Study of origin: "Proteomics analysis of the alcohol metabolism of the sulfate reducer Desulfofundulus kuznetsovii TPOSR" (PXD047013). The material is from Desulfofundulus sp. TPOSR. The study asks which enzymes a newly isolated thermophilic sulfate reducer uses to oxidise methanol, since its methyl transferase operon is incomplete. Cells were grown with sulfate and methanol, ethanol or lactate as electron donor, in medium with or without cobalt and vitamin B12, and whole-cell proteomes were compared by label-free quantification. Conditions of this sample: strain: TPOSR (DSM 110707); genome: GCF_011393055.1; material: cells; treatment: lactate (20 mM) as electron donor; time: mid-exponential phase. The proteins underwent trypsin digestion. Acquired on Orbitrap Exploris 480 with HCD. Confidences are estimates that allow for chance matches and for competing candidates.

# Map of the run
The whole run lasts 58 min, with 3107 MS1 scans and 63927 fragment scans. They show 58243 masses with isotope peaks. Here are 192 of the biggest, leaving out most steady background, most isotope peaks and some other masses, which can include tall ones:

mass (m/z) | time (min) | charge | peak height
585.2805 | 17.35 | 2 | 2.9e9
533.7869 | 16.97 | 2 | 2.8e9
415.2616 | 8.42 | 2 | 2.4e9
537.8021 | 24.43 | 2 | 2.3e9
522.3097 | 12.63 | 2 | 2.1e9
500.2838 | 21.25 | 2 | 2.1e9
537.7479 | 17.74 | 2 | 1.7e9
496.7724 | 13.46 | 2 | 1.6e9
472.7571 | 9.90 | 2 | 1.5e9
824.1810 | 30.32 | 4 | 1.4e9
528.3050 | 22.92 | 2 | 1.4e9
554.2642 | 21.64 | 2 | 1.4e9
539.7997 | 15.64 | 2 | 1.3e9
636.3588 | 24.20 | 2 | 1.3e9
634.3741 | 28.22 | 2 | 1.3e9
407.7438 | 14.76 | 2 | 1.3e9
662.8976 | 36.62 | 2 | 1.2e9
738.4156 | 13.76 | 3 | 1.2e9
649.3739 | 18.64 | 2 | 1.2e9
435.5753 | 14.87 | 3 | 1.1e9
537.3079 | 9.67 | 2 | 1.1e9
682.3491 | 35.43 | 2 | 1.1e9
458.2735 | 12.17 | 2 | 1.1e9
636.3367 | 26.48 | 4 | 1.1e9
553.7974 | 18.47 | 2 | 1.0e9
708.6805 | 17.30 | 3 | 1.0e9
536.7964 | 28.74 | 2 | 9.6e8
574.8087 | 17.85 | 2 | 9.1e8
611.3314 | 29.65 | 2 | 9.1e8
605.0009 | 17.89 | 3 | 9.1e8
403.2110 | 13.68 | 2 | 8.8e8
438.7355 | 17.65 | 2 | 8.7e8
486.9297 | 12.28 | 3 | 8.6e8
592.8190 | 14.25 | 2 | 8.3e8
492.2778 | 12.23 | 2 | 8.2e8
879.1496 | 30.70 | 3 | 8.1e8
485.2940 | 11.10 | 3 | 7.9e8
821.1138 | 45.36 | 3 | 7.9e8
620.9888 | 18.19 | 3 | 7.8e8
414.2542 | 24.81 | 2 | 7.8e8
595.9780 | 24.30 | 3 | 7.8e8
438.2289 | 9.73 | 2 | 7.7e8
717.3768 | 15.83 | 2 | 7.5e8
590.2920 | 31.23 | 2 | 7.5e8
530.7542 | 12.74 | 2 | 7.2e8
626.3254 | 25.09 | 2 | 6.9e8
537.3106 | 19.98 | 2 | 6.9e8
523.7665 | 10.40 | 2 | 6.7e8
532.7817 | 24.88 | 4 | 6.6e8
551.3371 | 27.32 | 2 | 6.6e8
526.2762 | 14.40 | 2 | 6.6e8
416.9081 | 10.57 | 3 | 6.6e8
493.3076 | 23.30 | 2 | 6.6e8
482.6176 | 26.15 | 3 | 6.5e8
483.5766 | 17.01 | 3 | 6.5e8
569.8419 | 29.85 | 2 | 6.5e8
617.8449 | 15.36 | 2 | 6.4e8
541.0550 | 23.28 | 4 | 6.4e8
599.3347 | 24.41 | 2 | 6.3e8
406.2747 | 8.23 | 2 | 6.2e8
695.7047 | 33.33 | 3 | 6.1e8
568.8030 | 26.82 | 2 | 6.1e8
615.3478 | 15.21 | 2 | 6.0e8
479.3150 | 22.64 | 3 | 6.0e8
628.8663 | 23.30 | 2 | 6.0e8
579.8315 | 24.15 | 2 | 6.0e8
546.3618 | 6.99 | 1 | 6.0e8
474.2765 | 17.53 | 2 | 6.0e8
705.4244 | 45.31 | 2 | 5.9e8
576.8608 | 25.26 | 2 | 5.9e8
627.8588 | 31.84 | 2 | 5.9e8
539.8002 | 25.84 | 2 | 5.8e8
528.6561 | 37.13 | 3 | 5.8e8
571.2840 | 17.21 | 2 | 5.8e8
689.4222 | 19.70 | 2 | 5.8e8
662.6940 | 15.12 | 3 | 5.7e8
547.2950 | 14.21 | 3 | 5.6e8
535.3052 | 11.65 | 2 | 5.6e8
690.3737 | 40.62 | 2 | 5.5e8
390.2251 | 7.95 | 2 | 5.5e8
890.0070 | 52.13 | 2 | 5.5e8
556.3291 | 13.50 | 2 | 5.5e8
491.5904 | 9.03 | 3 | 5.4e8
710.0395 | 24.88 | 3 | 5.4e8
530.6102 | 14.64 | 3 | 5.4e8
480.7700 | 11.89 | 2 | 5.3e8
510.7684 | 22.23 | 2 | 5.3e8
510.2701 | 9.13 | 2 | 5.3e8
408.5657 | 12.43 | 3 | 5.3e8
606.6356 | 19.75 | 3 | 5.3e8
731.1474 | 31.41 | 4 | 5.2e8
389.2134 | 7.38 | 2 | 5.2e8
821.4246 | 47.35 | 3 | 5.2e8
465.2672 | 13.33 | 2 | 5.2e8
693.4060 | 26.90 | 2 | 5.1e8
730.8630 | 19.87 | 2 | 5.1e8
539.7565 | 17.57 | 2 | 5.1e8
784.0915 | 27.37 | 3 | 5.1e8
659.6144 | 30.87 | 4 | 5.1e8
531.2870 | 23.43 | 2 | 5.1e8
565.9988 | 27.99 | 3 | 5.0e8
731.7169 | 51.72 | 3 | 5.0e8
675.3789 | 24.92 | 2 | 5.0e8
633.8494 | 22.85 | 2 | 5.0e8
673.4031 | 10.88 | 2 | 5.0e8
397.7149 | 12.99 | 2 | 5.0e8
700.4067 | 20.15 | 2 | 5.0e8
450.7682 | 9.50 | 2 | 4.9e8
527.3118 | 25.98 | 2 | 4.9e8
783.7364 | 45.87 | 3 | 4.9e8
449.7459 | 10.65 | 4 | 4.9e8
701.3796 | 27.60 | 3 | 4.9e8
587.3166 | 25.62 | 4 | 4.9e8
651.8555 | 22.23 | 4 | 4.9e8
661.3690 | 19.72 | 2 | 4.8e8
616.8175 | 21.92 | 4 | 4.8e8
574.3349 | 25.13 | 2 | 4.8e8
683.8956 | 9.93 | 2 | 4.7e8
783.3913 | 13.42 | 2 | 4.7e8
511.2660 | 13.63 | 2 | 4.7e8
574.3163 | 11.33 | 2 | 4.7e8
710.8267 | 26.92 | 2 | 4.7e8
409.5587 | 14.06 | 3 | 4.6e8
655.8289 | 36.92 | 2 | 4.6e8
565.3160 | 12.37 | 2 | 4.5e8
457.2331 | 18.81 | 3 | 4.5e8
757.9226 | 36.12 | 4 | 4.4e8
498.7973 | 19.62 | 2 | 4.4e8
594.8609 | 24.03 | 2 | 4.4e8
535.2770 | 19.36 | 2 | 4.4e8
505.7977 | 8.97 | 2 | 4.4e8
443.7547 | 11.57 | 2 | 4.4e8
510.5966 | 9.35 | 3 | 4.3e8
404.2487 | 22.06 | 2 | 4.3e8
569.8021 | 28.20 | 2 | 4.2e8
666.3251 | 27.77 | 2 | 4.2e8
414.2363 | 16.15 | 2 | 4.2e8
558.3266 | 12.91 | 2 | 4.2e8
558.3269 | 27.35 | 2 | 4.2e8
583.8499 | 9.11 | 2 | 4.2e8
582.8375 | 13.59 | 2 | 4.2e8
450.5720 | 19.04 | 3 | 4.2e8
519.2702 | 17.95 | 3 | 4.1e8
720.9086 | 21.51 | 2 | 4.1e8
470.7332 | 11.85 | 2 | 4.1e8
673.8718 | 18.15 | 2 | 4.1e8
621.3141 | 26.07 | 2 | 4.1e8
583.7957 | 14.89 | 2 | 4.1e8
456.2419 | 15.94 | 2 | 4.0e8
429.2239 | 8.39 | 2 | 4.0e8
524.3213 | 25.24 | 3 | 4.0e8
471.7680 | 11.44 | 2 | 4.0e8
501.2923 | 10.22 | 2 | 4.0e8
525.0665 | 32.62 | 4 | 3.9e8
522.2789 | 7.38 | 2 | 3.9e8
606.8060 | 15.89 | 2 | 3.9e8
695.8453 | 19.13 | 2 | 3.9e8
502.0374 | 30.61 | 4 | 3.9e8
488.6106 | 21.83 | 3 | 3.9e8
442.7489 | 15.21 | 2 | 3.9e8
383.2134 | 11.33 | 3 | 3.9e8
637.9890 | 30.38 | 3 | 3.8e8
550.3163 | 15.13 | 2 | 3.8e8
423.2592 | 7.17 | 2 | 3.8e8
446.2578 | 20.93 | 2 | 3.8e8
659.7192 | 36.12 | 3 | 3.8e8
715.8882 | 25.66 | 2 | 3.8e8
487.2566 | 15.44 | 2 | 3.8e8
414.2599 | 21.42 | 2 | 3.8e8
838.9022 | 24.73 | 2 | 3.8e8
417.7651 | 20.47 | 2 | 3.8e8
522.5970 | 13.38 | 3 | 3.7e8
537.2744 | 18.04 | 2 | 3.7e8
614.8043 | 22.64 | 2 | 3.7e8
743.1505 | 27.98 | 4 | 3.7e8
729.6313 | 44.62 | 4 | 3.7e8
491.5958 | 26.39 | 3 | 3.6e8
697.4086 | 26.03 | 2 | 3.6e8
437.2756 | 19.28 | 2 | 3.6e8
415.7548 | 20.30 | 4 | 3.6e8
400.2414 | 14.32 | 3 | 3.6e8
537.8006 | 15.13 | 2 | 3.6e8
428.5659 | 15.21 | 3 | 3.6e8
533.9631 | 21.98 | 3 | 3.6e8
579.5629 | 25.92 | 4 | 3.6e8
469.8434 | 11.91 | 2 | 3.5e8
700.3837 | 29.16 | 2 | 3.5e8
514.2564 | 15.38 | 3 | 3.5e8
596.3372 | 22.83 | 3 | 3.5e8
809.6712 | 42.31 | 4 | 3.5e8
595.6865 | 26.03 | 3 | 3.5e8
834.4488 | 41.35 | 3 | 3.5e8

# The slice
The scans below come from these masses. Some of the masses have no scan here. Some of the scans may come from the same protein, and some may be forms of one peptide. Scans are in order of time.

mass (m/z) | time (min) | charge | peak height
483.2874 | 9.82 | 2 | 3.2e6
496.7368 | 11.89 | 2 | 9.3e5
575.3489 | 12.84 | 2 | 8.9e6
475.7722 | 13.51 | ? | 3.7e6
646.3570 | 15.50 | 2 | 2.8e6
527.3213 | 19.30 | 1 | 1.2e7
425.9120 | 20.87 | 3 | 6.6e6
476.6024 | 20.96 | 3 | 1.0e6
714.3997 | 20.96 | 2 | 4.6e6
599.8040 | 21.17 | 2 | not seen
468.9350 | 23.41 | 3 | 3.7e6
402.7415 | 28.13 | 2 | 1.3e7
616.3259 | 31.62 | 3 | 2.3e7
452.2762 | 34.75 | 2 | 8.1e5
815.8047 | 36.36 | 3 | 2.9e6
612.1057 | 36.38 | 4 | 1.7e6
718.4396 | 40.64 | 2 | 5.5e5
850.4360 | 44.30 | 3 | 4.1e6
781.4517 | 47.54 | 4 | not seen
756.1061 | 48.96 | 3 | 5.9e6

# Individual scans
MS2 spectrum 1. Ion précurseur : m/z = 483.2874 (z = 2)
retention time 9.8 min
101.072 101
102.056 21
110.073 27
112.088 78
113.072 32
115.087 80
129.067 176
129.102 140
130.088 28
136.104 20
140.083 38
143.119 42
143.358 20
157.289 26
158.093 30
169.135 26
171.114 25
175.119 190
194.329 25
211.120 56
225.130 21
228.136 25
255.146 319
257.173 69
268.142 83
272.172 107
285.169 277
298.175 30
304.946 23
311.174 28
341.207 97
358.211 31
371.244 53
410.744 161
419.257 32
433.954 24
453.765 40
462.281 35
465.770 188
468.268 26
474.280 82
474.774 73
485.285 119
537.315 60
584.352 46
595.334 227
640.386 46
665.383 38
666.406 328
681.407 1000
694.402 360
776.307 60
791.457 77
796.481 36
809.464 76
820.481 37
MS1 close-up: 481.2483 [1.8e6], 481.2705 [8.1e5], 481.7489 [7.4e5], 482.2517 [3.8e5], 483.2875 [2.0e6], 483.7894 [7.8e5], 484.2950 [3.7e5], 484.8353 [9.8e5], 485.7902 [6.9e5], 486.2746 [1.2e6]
Putative IDs:
#1 GARPVNVPR: confident, 99%
From: Histidinol-phosphate aminotransferase (hisC, A0A1M6IUU5, Desulfofundulus thermosubterraneus)
Fragment matches: y1 at 175.119; y2 at 272.172; y3 at 371.244; y4 at 485.285; y5 at 584.352; y6 at 681.407; y6^2+ at 341.207; y7^2+ at 419.257; b2 at 129.067; b3 at 285.169; b6 at 595.334; b7 at 694.402; b8 at 791.457; y1-NH3 at 158.093; y2-NH3 at 255.146; y7-NH3 at 820.481; y7-NH3^2+ at 410.744; b3-NH3 at 268.142; a2 at 101.072; a3 at 257.173; a7 at 666.406; precursor-H2O^2+ at 474.280; precursor-NH3^2+ at 474.774; int PVN at 311.174; imm(R-NH3) at 112.088

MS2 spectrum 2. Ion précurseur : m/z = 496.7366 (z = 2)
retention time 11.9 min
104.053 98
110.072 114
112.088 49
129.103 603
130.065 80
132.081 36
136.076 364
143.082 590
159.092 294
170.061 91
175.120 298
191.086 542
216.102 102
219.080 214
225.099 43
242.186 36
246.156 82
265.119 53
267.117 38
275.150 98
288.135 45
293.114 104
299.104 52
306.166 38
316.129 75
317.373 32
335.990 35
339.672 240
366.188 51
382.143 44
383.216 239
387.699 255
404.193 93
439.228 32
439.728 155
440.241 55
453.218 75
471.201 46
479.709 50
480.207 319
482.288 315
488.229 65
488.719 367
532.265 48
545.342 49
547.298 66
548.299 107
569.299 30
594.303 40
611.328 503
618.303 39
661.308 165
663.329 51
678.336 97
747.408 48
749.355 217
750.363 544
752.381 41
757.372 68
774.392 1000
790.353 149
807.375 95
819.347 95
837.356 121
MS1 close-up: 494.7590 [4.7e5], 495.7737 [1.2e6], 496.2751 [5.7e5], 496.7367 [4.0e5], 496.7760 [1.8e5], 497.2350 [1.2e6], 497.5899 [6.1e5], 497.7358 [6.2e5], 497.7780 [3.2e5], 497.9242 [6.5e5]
Putative IDs:
#1 SMYEVHAR: confident, 99%
From: Histidinol-phosphate aminotransferase (hisC, A0A1M6IUU5, Desulfofundulus thermosubterraneus)
Fragment matches: y1 at 175.120; y2 at 246.156; y3 at 383.216; y4 at 482.288; y5 at 611.328; y5^2+ at 306.166; y6 at 774.392; y6^2+ at 387.699; y7^2+ at 453.218; b2 at 219.080; b3 at 382.143; y3-NH3 at 366.188; y5-NH3 at 594.303; y6-NH3 at 757.372; a2 at 191.086; precursor-NH3^2+ at 488.229; int YE-CO at 265.119; int YE at 293.114; imm(M) at 104.053; imm(H) at 110.072; imm(R-NH3) at 112.088; imm(Y) at 136.076

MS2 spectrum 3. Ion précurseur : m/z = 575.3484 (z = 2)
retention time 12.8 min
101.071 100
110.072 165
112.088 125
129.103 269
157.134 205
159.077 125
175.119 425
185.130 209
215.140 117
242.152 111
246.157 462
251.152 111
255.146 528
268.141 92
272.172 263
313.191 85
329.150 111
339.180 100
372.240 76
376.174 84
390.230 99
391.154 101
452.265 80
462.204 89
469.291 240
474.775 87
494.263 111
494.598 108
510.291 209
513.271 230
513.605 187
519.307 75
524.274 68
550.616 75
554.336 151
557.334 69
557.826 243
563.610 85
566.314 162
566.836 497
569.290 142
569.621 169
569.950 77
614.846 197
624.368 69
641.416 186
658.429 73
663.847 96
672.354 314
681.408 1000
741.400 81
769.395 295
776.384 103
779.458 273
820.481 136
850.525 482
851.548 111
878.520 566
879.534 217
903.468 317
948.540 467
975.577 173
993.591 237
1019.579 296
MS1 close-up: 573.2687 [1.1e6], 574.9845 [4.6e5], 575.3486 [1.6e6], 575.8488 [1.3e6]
Relative to scan 1, this peptide measures about 184.12 Da heavier. Shared peaks include scan 1's y1, y2 and y6. Shifted by that mass: scan 1's b2 to 313.191 (b4 here), b3 to 469.291 (b5 here), b6 to 779.458 (b8 here), b7 to 878.520 (b9 here), b8 to 975.577 (b10 here).
Putative IDs:
#1 IAGARPVNVPR: confident, 99%
From: Histidinol-phosphate aminotransferase (hisC, A0A1M6IUU5, Desulfofundulus thermosubterraneus)
Fragment matches: y1 at 175.119; y2 at 272.172; y6 at 681.408; b2 at 185.130; b3 at 242.152; b4 at 313.191; b5 at 469.291; b8 at 779.458; b8^2+ at 390.230; b9 at 878.520; b10 at 975.577; y2-NH3 at 255.146; y7-NH3 at 820.481; y9-NH3 at 948.540; y9-NH3^2+ at 474.775; y10-NH3 at 1019.579; y10-NH3^2+ at 510.291; b5-NH3 at 452.265; a2 at 157.134; a9 at 850.525; precursor-NH3^2+ at 566.836; imm(R-NH3) at 112.088

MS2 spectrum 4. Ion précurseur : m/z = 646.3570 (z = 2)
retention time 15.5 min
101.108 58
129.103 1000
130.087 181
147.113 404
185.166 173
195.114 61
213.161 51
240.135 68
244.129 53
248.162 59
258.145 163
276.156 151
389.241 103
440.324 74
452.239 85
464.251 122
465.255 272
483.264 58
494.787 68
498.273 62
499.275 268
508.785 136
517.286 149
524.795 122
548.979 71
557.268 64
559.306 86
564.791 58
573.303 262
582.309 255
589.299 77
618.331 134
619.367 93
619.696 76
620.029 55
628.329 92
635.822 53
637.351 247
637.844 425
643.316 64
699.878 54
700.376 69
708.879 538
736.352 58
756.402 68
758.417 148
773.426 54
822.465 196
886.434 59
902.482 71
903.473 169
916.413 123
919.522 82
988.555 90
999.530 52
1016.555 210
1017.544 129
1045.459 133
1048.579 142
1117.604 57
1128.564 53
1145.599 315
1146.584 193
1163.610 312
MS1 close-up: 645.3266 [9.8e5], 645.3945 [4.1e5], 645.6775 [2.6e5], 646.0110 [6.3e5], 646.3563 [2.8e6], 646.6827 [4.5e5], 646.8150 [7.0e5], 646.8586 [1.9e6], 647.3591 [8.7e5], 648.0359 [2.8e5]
Putative IDs:
#1 KDENRLFLEK: confident, 99%
From: Histidinol-phosphate aminotransferase (hisC, A0A1M6IUU5, Desulfofundulus thermosubterraneus)
Fragment matches: y1 at 147.113; y2 at 276.156; y3 at 389.241; y8 at 1048.579; y8^2+ at 524.795; y9 at 1163.610; y9^2+ at 582.309; b2 at 244.129; b5 at 643.316; b6 at 756.402; b7 at 903.473; b7^2+ at 452.239; b8 at 1016.555; b8^2+ at 508.785; b9 at 1145.599; b9^2+ at 573.303; y1-H2O at 129.103; y1-NH3 at 130.087; y2-H2O at 258.145; y9-NH3 at 1146.584; b8-NH3 at 999.530; b9-NH3 at 1128.564; b9-NH3^2+ at 564.791; a1 at 101.108; a8 at 988.555; a9 at 1117.604; precursor-H2O^2+ at 637.351; precursor-NH3^2+ at 637.844
Looks chimeric with: DGREVPFDETK, 2+, precursor 646.81. Ions: y2 at 248.162; b5 at 557.268; y6 at 736.352; b8 at 916.413; b9 at 1045.459

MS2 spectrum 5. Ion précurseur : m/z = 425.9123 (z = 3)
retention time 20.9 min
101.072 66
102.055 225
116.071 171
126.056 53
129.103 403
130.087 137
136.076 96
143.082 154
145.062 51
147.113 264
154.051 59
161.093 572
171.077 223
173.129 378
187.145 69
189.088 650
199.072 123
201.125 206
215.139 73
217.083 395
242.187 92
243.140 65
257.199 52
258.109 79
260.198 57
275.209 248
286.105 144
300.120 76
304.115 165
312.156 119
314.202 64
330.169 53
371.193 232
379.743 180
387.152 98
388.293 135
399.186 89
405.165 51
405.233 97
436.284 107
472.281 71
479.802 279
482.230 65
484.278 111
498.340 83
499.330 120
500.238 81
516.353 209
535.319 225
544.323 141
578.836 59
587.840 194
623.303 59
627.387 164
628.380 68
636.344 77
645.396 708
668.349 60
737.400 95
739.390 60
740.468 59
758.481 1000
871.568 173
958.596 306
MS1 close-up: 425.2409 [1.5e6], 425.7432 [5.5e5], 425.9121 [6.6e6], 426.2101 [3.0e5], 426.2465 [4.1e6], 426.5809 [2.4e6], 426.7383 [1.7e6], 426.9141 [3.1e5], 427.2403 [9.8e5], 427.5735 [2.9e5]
Putative IDs:
#1 TSESILEQIKK: confident, 99%
From: Transcriptional regulator, GntR family (SAMN02745219_00333, A0A1M6B7C8, Desulfofundulus thermosubterraneus)
Fragment matches: y1 at 147.113; y2 at 275.209; y3 at 388.293; y4 at 516.353; y5 at 645.396; y6 at 758.481; y6^2+ at 379.743; y7 at 871.568; y7^2+ at 436.284; y8 at 958.596; y8^2+ at 479.802; y9^2+ at 544.323; y10^2+ at 587.840; b2 at 189.088; b4 at 405.165; y1-H2O at 129.103; y1-NH3 at 130.087; y2-H2O at 257.199; y4-H2O at 498.340; y4-NH3 at 499.330; y5-H2O at 627.387; y6-H2O at 740.468; y9-H2O^2+ at 535.319; y10-H2O^2+ at 578.836; b2-H2O at 171.077; b3-H2O at 300.120; b4-H2O at 387.152; b5-H2O at 500.238; a2 at 161.093; int SI-CO at 173.129; int SE-H2O at 199.072; int SI at 201.125; int SE at 217.083; int IK at 242.187; int EQ at 258.109; int SES-H2O at 286.105; int SES at 304.115; int ESI-H2O at 312.156; int ESI at 330.169; int LEQ at 371.193; int ILEQ at 484.278; imm(Q) at 101.072; imm(E) at 102.055

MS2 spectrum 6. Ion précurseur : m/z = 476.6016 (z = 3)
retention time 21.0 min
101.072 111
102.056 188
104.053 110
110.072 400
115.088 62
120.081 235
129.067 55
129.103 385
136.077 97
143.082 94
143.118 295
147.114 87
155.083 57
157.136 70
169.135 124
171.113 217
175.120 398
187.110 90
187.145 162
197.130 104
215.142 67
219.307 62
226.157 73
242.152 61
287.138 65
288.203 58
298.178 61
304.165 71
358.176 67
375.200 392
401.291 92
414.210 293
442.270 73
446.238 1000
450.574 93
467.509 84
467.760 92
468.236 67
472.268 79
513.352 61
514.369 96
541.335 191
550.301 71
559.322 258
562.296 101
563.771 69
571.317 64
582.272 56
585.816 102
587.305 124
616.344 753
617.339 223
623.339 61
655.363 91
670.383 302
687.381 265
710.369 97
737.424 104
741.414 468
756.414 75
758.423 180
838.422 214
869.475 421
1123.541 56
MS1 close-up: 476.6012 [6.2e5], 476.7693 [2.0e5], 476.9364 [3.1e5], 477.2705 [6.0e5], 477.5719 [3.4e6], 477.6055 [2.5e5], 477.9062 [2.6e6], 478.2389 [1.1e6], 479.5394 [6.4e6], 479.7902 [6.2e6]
Putative IDs:
#1 KALEVEAAGLAAER: confident, 99%
From: Transcriptional regulator, GntR family (SAMN02745219_00333, A0A1M6B7C8, Desulfofundulus thermosubterraneus)
Fragment matches: y1 at 175.120; y2 at 304.165; y3 at 375.200; y4 at 446.238; y5 at 559.322; y6 at 616.344; y7 at 687.381; y8 at 758.423; b4 at 442.270; b5 at 541.335; b6 at 670.383; b7 at 741.414; b9 at 869.475; y2-NH3 at 287.138; y3-NH3 at 358.176; int AG-CO at 101.072; int AA-CO at 115.088; int AG at 129.067; int AA at 143.082; int GL-CO at 143.118; int GL at 171.113; int AGL at 242.152; imm(E) at 102.056

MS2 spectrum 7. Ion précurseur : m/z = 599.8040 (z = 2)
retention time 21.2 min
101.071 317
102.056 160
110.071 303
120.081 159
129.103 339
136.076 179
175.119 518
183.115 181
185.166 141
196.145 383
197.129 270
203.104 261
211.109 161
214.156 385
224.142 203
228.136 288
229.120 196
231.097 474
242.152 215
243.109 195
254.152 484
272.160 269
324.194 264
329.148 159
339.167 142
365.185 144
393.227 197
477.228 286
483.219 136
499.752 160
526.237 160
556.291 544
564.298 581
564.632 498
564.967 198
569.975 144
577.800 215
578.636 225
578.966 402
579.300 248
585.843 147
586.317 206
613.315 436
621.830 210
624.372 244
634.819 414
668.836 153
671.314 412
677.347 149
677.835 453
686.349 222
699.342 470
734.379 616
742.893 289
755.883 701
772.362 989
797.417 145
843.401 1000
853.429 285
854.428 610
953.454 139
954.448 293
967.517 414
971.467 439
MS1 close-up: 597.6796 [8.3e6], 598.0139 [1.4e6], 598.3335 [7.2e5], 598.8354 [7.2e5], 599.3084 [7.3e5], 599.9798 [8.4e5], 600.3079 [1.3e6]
Putative IDs:
#1 LNQATDYAFR: probable, 90%
From: Rrf2 family transcriptional regulator (GFC01_01115, A0A6N7IMR9, Desulfofundulus thermobenzoicus)
Fragment matches: y1 at 175.119; y3 at 393.227; y4 at 556.291; y5 at 671.314; y6 at 772.362; y7 at 843.401; y8 at 971.467; b2 at 228.136; y8-H2O at 953.454; y8-NH3 at 954.448; y8-H2O^2+ at 477.228; b2-NH3 at 211.109; b3-NH3 at 339.167; imm(Q) at 101.071; imm(F) at 120.081; imm(Y) at 136.076

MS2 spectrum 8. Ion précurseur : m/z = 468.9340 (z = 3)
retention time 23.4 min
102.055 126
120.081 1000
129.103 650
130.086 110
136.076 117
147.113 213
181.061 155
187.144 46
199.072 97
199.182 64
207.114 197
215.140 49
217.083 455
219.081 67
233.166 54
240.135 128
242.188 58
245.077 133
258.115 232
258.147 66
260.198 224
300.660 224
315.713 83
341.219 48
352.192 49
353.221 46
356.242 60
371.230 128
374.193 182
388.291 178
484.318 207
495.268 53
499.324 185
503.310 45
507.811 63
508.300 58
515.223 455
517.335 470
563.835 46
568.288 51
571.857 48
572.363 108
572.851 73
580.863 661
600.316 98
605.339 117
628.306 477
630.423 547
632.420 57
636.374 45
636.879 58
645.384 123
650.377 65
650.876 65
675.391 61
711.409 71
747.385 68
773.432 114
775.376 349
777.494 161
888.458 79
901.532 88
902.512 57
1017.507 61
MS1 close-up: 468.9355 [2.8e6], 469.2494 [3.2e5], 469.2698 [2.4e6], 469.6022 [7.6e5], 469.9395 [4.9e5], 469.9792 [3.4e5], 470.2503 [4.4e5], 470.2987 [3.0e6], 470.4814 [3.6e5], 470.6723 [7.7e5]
Putative IDs:
#1 DENRLFLEKLK: confident, 99%
From: Histidinol-phosphate aminotransferase (hisC, A0A1M6IUU5, Desulfofundulus thermosubterraneus)
Fragment matches: y1 at 147.113; y2 at 260.198; y3 at 388.291; y4 at 517.335; y5 at 630.423; y5^2+ at 315.713; y6 at 777.494; y9^2+ at 580.863; y10^2+ at 645.384; b2 at 245.077; b4 at 515.223; b4^2+ at 258.115; b5 at 628.306; b6 at 775.376; b7 at 888.458; b8 at 1017.507; y1-H2O at 129.103; y1-NH3 at 130.086; y2-H2O at 242.188; y4-H2O at 499.324; y9-H2O^2+ at 571.857; y10-H2O^2+ at 636.374; y10-NH3^2+ at 636.879; a2 at 217.083; a5 at 600.316; a6 at 747.385; int EK-H2O at 240.135; int EK at 258.147; int LEK-H2O at 353.221; int LEK at 371.230; int LEKL at 484.318; imm(E) at 102.055; imm(F) at 120.081

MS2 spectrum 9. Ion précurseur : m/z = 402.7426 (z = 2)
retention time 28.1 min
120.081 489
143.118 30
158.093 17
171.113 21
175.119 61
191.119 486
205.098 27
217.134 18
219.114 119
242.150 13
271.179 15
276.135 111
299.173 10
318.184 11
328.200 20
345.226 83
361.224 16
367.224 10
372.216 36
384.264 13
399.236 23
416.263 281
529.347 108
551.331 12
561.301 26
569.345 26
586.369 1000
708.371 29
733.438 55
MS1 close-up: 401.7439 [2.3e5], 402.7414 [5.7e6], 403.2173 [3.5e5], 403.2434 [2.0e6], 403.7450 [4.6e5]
Putative IDs:
#1 AFGLAGLR: confident, 99%
From: Histidinol-phosphate aminotransferase (hisC, A0A1M6IUU5, Desulfofundulus thermosubterraneus)
Fragment matches: y1 at 175.119; y3 at 345.226; y4 at 416.263; y5 at 529.347; y6 at 586.369; y7 at 733.438; y7^2+ at 367.224; b2 at 219.114; b3 at 276.135; y1-NH3 at 158.093; y2-NH3 at 271.179; y3-NH3 at 328.200; y4-NH3 at 399.236; y6-NH3 at 569.345; a2 at 191.119; int GL-CO at 143.118; int GL at 171.113; int FG at 205.098; int GLA at 242.150; int GLAG at 299.173; int FGL at 318.184; imm(F) at 120.081

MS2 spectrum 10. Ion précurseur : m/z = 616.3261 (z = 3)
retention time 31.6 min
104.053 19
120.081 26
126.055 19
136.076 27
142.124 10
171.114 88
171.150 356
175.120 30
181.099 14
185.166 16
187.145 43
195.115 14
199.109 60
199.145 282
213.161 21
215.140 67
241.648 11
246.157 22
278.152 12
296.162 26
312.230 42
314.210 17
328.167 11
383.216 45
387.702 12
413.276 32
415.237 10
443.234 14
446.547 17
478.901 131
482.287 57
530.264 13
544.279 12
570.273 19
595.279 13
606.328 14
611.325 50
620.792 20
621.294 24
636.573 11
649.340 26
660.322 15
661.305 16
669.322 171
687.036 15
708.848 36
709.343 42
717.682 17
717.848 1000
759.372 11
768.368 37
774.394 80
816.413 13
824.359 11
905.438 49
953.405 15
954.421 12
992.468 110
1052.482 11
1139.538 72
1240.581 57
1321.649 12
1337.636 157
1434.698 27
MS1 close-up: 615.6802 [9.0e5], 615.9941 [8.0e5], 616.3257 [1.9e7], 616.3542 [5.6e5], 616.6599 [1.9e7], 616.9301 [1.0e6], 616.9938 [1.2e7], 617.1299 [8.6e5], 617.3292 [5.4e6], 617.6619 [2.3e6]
Against scan 2, this peptide measures about 854.50 Da heavier. The peaks in common include scan 2's y1, y2, y3, y4, y5, y6 and y6^2+.
Putative IDs:
#1 VVITPPTFSMYEVHAR: confident, 99%
From: Histidinol-phosphate aminotransferase (hisC, A0A1M6IUU5, Desulfofundulus thermosubterraneus)
Fragment matches: y1 at 175.120; y2 at 246.157; y3 at 383.216; y4 at 482.287; y4^2+ at 241.648; y5 at 611.325; y6 at 774.394; y6^2+ at 387.702; y7 at 905.438; y8 at 992.468; y9 at 1139.538; y9^2+ at 570.273; y10 at 1240.581; y10^2+ at 620.792; y11 at 1337.636; y11^2+ at 669.322; y12 at 1434.698; y12^2+ at 717.848; y13^2+ at 768.368; b2 at 199.145; b3 at 312.230; b4 at 413.276; y11-H2O^2+ at 660.322; y12-H2O^2+ at 708.848; y12-NH3^2+ at 709.343; y13-H2O^2+ at 759.372; y14-NH3^2+ at 816.413; a2 at 171.150; int TP-CO at 171.114; int TP-H2O at 181.099; int VI-CO at 185.166; int IT-CO at 187.145; int PP at 195.115; int TP at 199.109; int VI at 213.161; int IT at 215.140; int TPP-H2O at 278.152; int TPP at 296.162; int VIT at 314.210; int PPTF at 443.234; int PPTFS at 530.264; int PPTFSM at 661.305; imm(M) at 104.053; imm(F) at 120.081; imm(Y) at 136.076; y10^2+ isotope at 621.294

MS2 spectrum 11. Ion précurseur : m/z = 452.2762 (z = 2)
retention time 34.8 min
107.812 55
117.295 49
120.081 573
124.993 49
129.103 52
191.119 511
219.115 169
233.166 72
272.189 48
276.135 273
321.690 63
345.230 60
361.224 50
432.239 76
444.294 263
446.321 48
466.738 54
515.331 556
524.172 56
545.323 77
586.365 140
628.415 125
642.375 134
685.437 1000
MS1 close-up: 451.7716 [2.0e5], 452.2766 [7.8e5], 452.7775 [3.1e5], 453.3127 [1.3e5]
Compared with scan 9, this peptide measures about 99.07 Da heavier. Recurring here: that scan's b2 and b3. Moved by the same mass: that scan's y3 to 444.294 (y4 here), y4 to 515.331 (y5 here), y5 to 628.415 (y6 here), y6 to 685.437 (y7 here).
Putative IDs:
#1 AFGLAGLRV: confident, 99%
From: Histidinol-phosphate aminotransferase (hisC, A0A1M6IUU5, Desulfofundulus thermosubterraneus)
Fragment matches: y4 at 444.294; y5 at 515.331; y6 at 628.415; y7 at 685.437; b2 at 219.115; b3 at 276.135; a2 at 191.119; imm(F) at 120.081

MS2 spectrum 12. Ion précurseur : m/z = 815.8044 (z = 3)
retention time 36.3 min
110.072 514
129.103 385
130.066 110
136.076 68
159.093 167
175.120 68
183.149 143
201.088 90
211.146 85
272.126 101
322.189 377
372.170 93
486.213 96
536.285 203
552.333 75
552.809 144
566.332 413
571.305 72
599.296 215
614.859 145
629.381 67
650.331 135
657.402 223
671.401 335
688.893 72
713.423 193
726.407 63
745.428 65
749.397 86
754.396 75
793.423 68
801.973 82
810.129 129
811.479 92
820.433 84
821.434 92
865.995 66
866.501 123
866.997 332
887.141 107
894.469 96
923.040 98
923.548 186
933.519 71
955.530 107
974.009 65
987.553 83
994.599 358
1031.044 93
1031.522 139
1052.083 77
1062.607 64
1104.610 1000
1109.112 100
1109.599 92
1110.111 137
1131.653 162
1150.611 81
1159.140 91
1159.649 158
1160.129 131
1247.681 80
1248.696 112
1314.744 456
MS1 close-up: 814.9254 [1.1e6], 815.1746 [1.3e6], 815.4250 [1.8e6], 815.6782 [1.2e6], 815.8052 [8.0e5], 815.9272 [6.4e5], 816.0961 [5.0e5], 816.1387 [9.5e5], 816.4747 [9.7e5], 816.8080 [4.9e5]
Putative IDs:
#1 KTQELIPLAHPIPLTSVAVDFR: confident, 99%
From: Cyclic pyranopterin monophosphate synthase (moaC, A0A1M6ACD7, Desulfofundulus thermosubterraneus)
Fragment matches: y1 at 175.120; y2 at 322.189; y4 at 536.285; y7 at 793.423; y8 at 894.469; y10 at 1104.610; y10^2+ at 552.809; y12 at 1314.744; y13^2+ at 726.407; y16^2+ at 866.997; b6 at 713.423; b9 at 994.599; b10 at 1131.653; b10^2+ at 566.332; b11^2+ at 614.859; b12^2+ at 671.401; b20^2+ at 1062.607; precursor-NH3^3+ at 810.129; int IP-CO at 183.149; int IP at 211.146; int PLAHPI at 629.381; imm(H) at 110.072

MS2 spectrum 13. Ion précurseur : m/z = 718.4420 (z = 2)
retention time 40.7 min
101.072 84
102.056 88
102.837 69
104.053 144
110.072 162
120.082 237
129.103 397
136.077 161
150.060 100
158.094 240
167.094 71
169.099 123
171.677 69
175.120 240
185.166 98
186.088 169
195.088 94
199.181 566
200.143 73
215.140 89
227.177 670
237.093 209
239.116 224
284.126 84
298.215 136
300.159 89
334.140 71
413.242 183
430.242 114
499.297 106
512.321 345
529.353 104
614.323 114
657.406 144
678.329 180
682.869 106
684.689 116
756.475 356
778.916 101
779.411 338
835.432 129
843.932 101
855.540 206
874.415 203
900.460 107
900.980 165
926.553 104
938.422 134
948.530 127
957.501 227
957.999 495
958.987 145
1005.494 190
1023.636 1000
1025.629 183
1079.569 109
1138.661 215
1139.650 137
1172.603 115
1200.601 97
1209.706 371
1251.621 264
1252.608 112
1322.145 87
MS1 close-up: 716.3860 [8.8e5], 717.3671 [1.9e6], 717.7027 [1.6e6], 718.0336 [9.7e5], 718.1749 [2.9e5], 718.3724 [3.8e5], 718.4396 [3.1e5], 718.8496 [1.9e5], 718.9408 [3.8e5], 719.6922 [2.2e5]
Putative IDs:
#1 LLADPAVVQQLLR: confident, 99%
From: Histidinol-phosphate aminotransferase (hisC, A0A1M6IUU5, Desulfofundulus thermosubterraneus)
Fragment matches: y1 at 175.120; y4 at 529.353; y5 at 657.406; y6 at 756.475; y7 at 855.540; y9 at 1023.636; y9^2+ at 512.321; y10 at 1138.661; y11 at 1209.706; b2 at 227.177; b3 at 298.215; b4 at 413.242; y1-NH3 at 158.094; a2 at 199.181; int ADP at 284.126; int LAD at 300.159; imm(Q) at 101.072

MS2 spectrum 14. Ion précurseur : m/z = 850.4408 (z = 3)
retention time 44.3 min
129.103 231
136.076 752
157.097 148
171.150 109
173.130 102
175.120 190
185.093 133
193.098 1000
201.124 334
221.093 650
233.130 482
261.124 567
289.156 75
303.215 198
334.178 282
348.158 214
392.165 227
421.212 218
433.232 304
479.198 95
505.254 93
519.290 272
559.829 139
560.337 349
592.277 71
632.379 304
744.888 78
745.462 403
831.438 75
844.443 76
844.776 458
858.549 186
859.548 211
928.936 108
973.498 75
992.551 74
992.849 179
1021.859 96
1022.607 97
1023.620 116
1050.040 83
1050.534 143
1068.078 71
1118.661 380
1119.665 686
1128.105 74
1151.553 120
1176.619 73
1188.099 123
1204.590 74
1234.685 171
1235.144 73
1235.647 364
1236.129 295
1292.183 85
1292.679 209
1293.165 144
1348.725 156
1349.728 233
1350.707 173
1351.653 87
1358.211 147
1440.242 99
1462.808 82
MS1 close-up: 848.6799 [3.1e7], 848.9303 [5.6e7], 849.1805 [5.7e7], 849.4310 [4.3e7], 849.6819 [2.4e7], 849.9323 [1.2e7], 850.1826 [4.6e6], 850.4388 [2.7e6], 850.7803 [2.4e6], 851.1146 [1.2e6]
Putative IDs:
#1 REEFGQLINQILQDREELYR: probable, 90%
From: Histidinol-phosphate aminotransferase (hisC, A0A1M6IUU5, Desulfofundulus thermosubterraneus)
Fragment matches: y1 at 175.120; y6^2+ at 433.232; y17^2+ at 1068.078; b8 at 973.498; b17^2+ at 1050.040; b19^2+ at 1188.099; y9-NH3 at 1204.590; precursor-H2O^3+ at 844.443; precursor-NH3^3+ at 844.776; imm(Y) at 136.076; b17^2+ isotope at 1050.534

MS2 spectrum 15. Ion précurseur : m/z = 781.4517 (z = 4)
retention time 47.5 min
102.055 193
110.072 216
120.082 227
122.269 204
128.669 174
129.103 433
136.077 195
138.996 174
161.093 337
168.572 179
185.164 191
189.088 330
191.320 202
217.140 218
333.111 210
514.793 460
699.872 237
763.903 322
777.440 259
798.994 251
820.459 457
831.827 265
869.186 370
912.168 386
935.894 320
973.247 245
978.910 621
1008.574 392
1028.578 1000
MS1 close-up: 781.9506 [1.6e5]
Putative IDs:
#1 TSESILEQIKKLIIEGQLAPGDKLLTER: possible, 60%
From: Transcriptional regulator, GntR family (SAMN02745219_00333, A0A1M6B7C8, Desulfofundulus thermosubterraneus), if the peptide is right
Fragment matches: y9 at 1028.578; y9^2+ at 514.793; y15^2+ at 820.459; y23^3+ at 869.186; y25^3+ at 935.894; y26^3+ at 978.910; b2 at 189.088; b14^2+ at 798.994; a2 at 161.093; imm(E) at 102.055

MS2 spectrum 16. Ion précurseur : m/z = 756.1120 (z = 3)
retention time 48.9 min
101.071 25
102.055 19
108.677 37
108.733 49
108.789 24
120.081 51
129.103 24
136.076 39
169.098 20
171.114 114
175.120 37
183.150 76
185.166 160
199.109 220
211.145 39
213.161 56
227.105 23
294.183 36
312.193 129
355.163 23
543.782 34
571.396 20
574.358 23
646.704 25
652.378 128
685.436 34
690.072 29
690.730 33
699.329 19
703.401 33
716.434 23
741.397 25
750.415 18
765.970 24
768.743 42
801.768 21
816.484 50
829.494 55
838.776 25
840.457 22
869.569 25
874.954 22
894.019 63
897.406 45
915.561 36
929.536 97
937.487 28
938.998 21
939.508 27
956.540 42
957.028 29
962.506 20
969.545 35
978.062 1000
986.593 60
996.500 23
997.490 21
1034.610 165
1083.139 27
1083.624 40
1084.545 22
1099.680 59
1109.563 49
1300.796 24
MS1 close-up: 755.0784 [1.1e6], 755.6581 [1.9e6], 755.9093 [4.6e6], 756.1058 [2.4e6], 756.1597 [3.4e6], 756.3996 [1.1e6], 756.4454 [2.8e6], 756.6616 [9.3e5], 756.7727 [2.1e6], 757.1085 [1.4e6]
Putative IDs:
#1 TPLPAEQVYRELLANGILIR: probable, 90%
From: Histidinol-phosphate aminotransferase (hisC, A0A1M6IUU5, Desulfofundulus thermosubterraneus)
Fragment matches: y1 at 175.120; y5 at 571.396; y6 at 685.436; y8 at 869.569; y14^2+ at 829.494; y15^2+ at 894.019; y16^2+ at 929.536; y17^2+ at 978.062; y17^3+ at 652.378; y18^2+ at 1034.610; y18^3+ at 690.072; y19^2+ at 1083.139; b2 at 199.109; b3 at 312.193; y17-NH3^2+ at 969.545; b3-H2O at 294.183; a2 at 171.114; int PA at 169.098; int PL-CO at 183.150; int PL at 211.145; imm(Q) at 101.071; imm(E) at 102.055; imm(Y) at 136.076

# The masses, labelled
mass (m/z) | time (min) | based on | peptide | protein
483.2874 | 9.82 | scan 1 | GARPVNVPR | hisC
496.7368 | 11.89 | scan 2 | SMYEVHAR | hisC
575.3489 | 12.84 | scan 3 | IAGARPVNVPR | hisC
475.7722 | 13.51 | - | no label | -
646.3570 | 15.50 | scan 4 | KDENRLFLEK | hisC
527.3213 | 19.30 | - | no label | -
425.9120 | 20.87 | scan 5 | TSESILEQIKK | Transcriptional regulator, GntR family (A0A1M6B7C8)
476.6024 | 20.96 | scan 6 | KALEVEAAGLAAER | Transcriptional regulator, GntR family (A0A1M6B7C8)
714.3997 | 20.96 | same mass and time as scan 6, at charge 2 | KALEVEAAGLAAER | Transcriptional regulator, GntR family (A0A1M6B7C8)
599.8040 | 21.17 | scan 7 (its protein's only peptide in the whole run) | LNQATDYAFR | Rrf2 family transcriptional regulator (A0A6N7IMR9) (rests on one peptide)
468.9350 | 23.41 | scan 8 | DENRLFLEKLK | hisC
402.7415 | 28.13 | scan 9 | AFGLAGLR | hisC
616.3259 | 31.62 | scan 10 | VVITPPTFSMYEVHAR | hisC
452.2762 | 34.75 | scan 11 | AFGLAGLRV | hisC
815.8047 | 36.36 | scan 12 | KTQELIPLAHPIPLTSVAVDFR | moaC
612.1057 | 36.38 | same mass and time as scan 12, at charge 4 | KTQELIPLAHPIPLTSVAVDFR | moaC
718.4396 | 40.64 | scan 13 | LLADPAVVQQLLR | hisC
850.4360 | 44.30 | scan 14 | REEFGQLINQILQDREELYR | hisC
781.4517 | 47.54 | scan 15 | TSESILEQIKKLIIEGQLAPGDKLLTER (uncertain) | Transcriptional regulator, GntR family (A0A1M6B7C8), if the peptide is right
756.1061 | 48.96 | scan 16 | TPLPAEQVYRELLANGILIR | hisC

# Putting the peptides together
- Scans 1, 2, 3, 4, 8, 9, 10, 11, 13, 14 and 16: 11 peptides of Histidinol-phosphate aminotransferase (hisC, A0A1M6IUU5, Desulfofundulus thermosubterraneus). These scans cover residues 107-133, 218-226, 229-241, 263-282, 304-323 and 341-352 of its 357 residues.
- Scans 5 and 6: 2 peptides of Transcriptional regulator, GntR family (SAMN02745219_00333, A0A1M6B7C8, Desulfofundulus thermosubterraneus). These scans cover residues 12-22 and 106-119 of its 245 residues. Scan 15 may belong here too.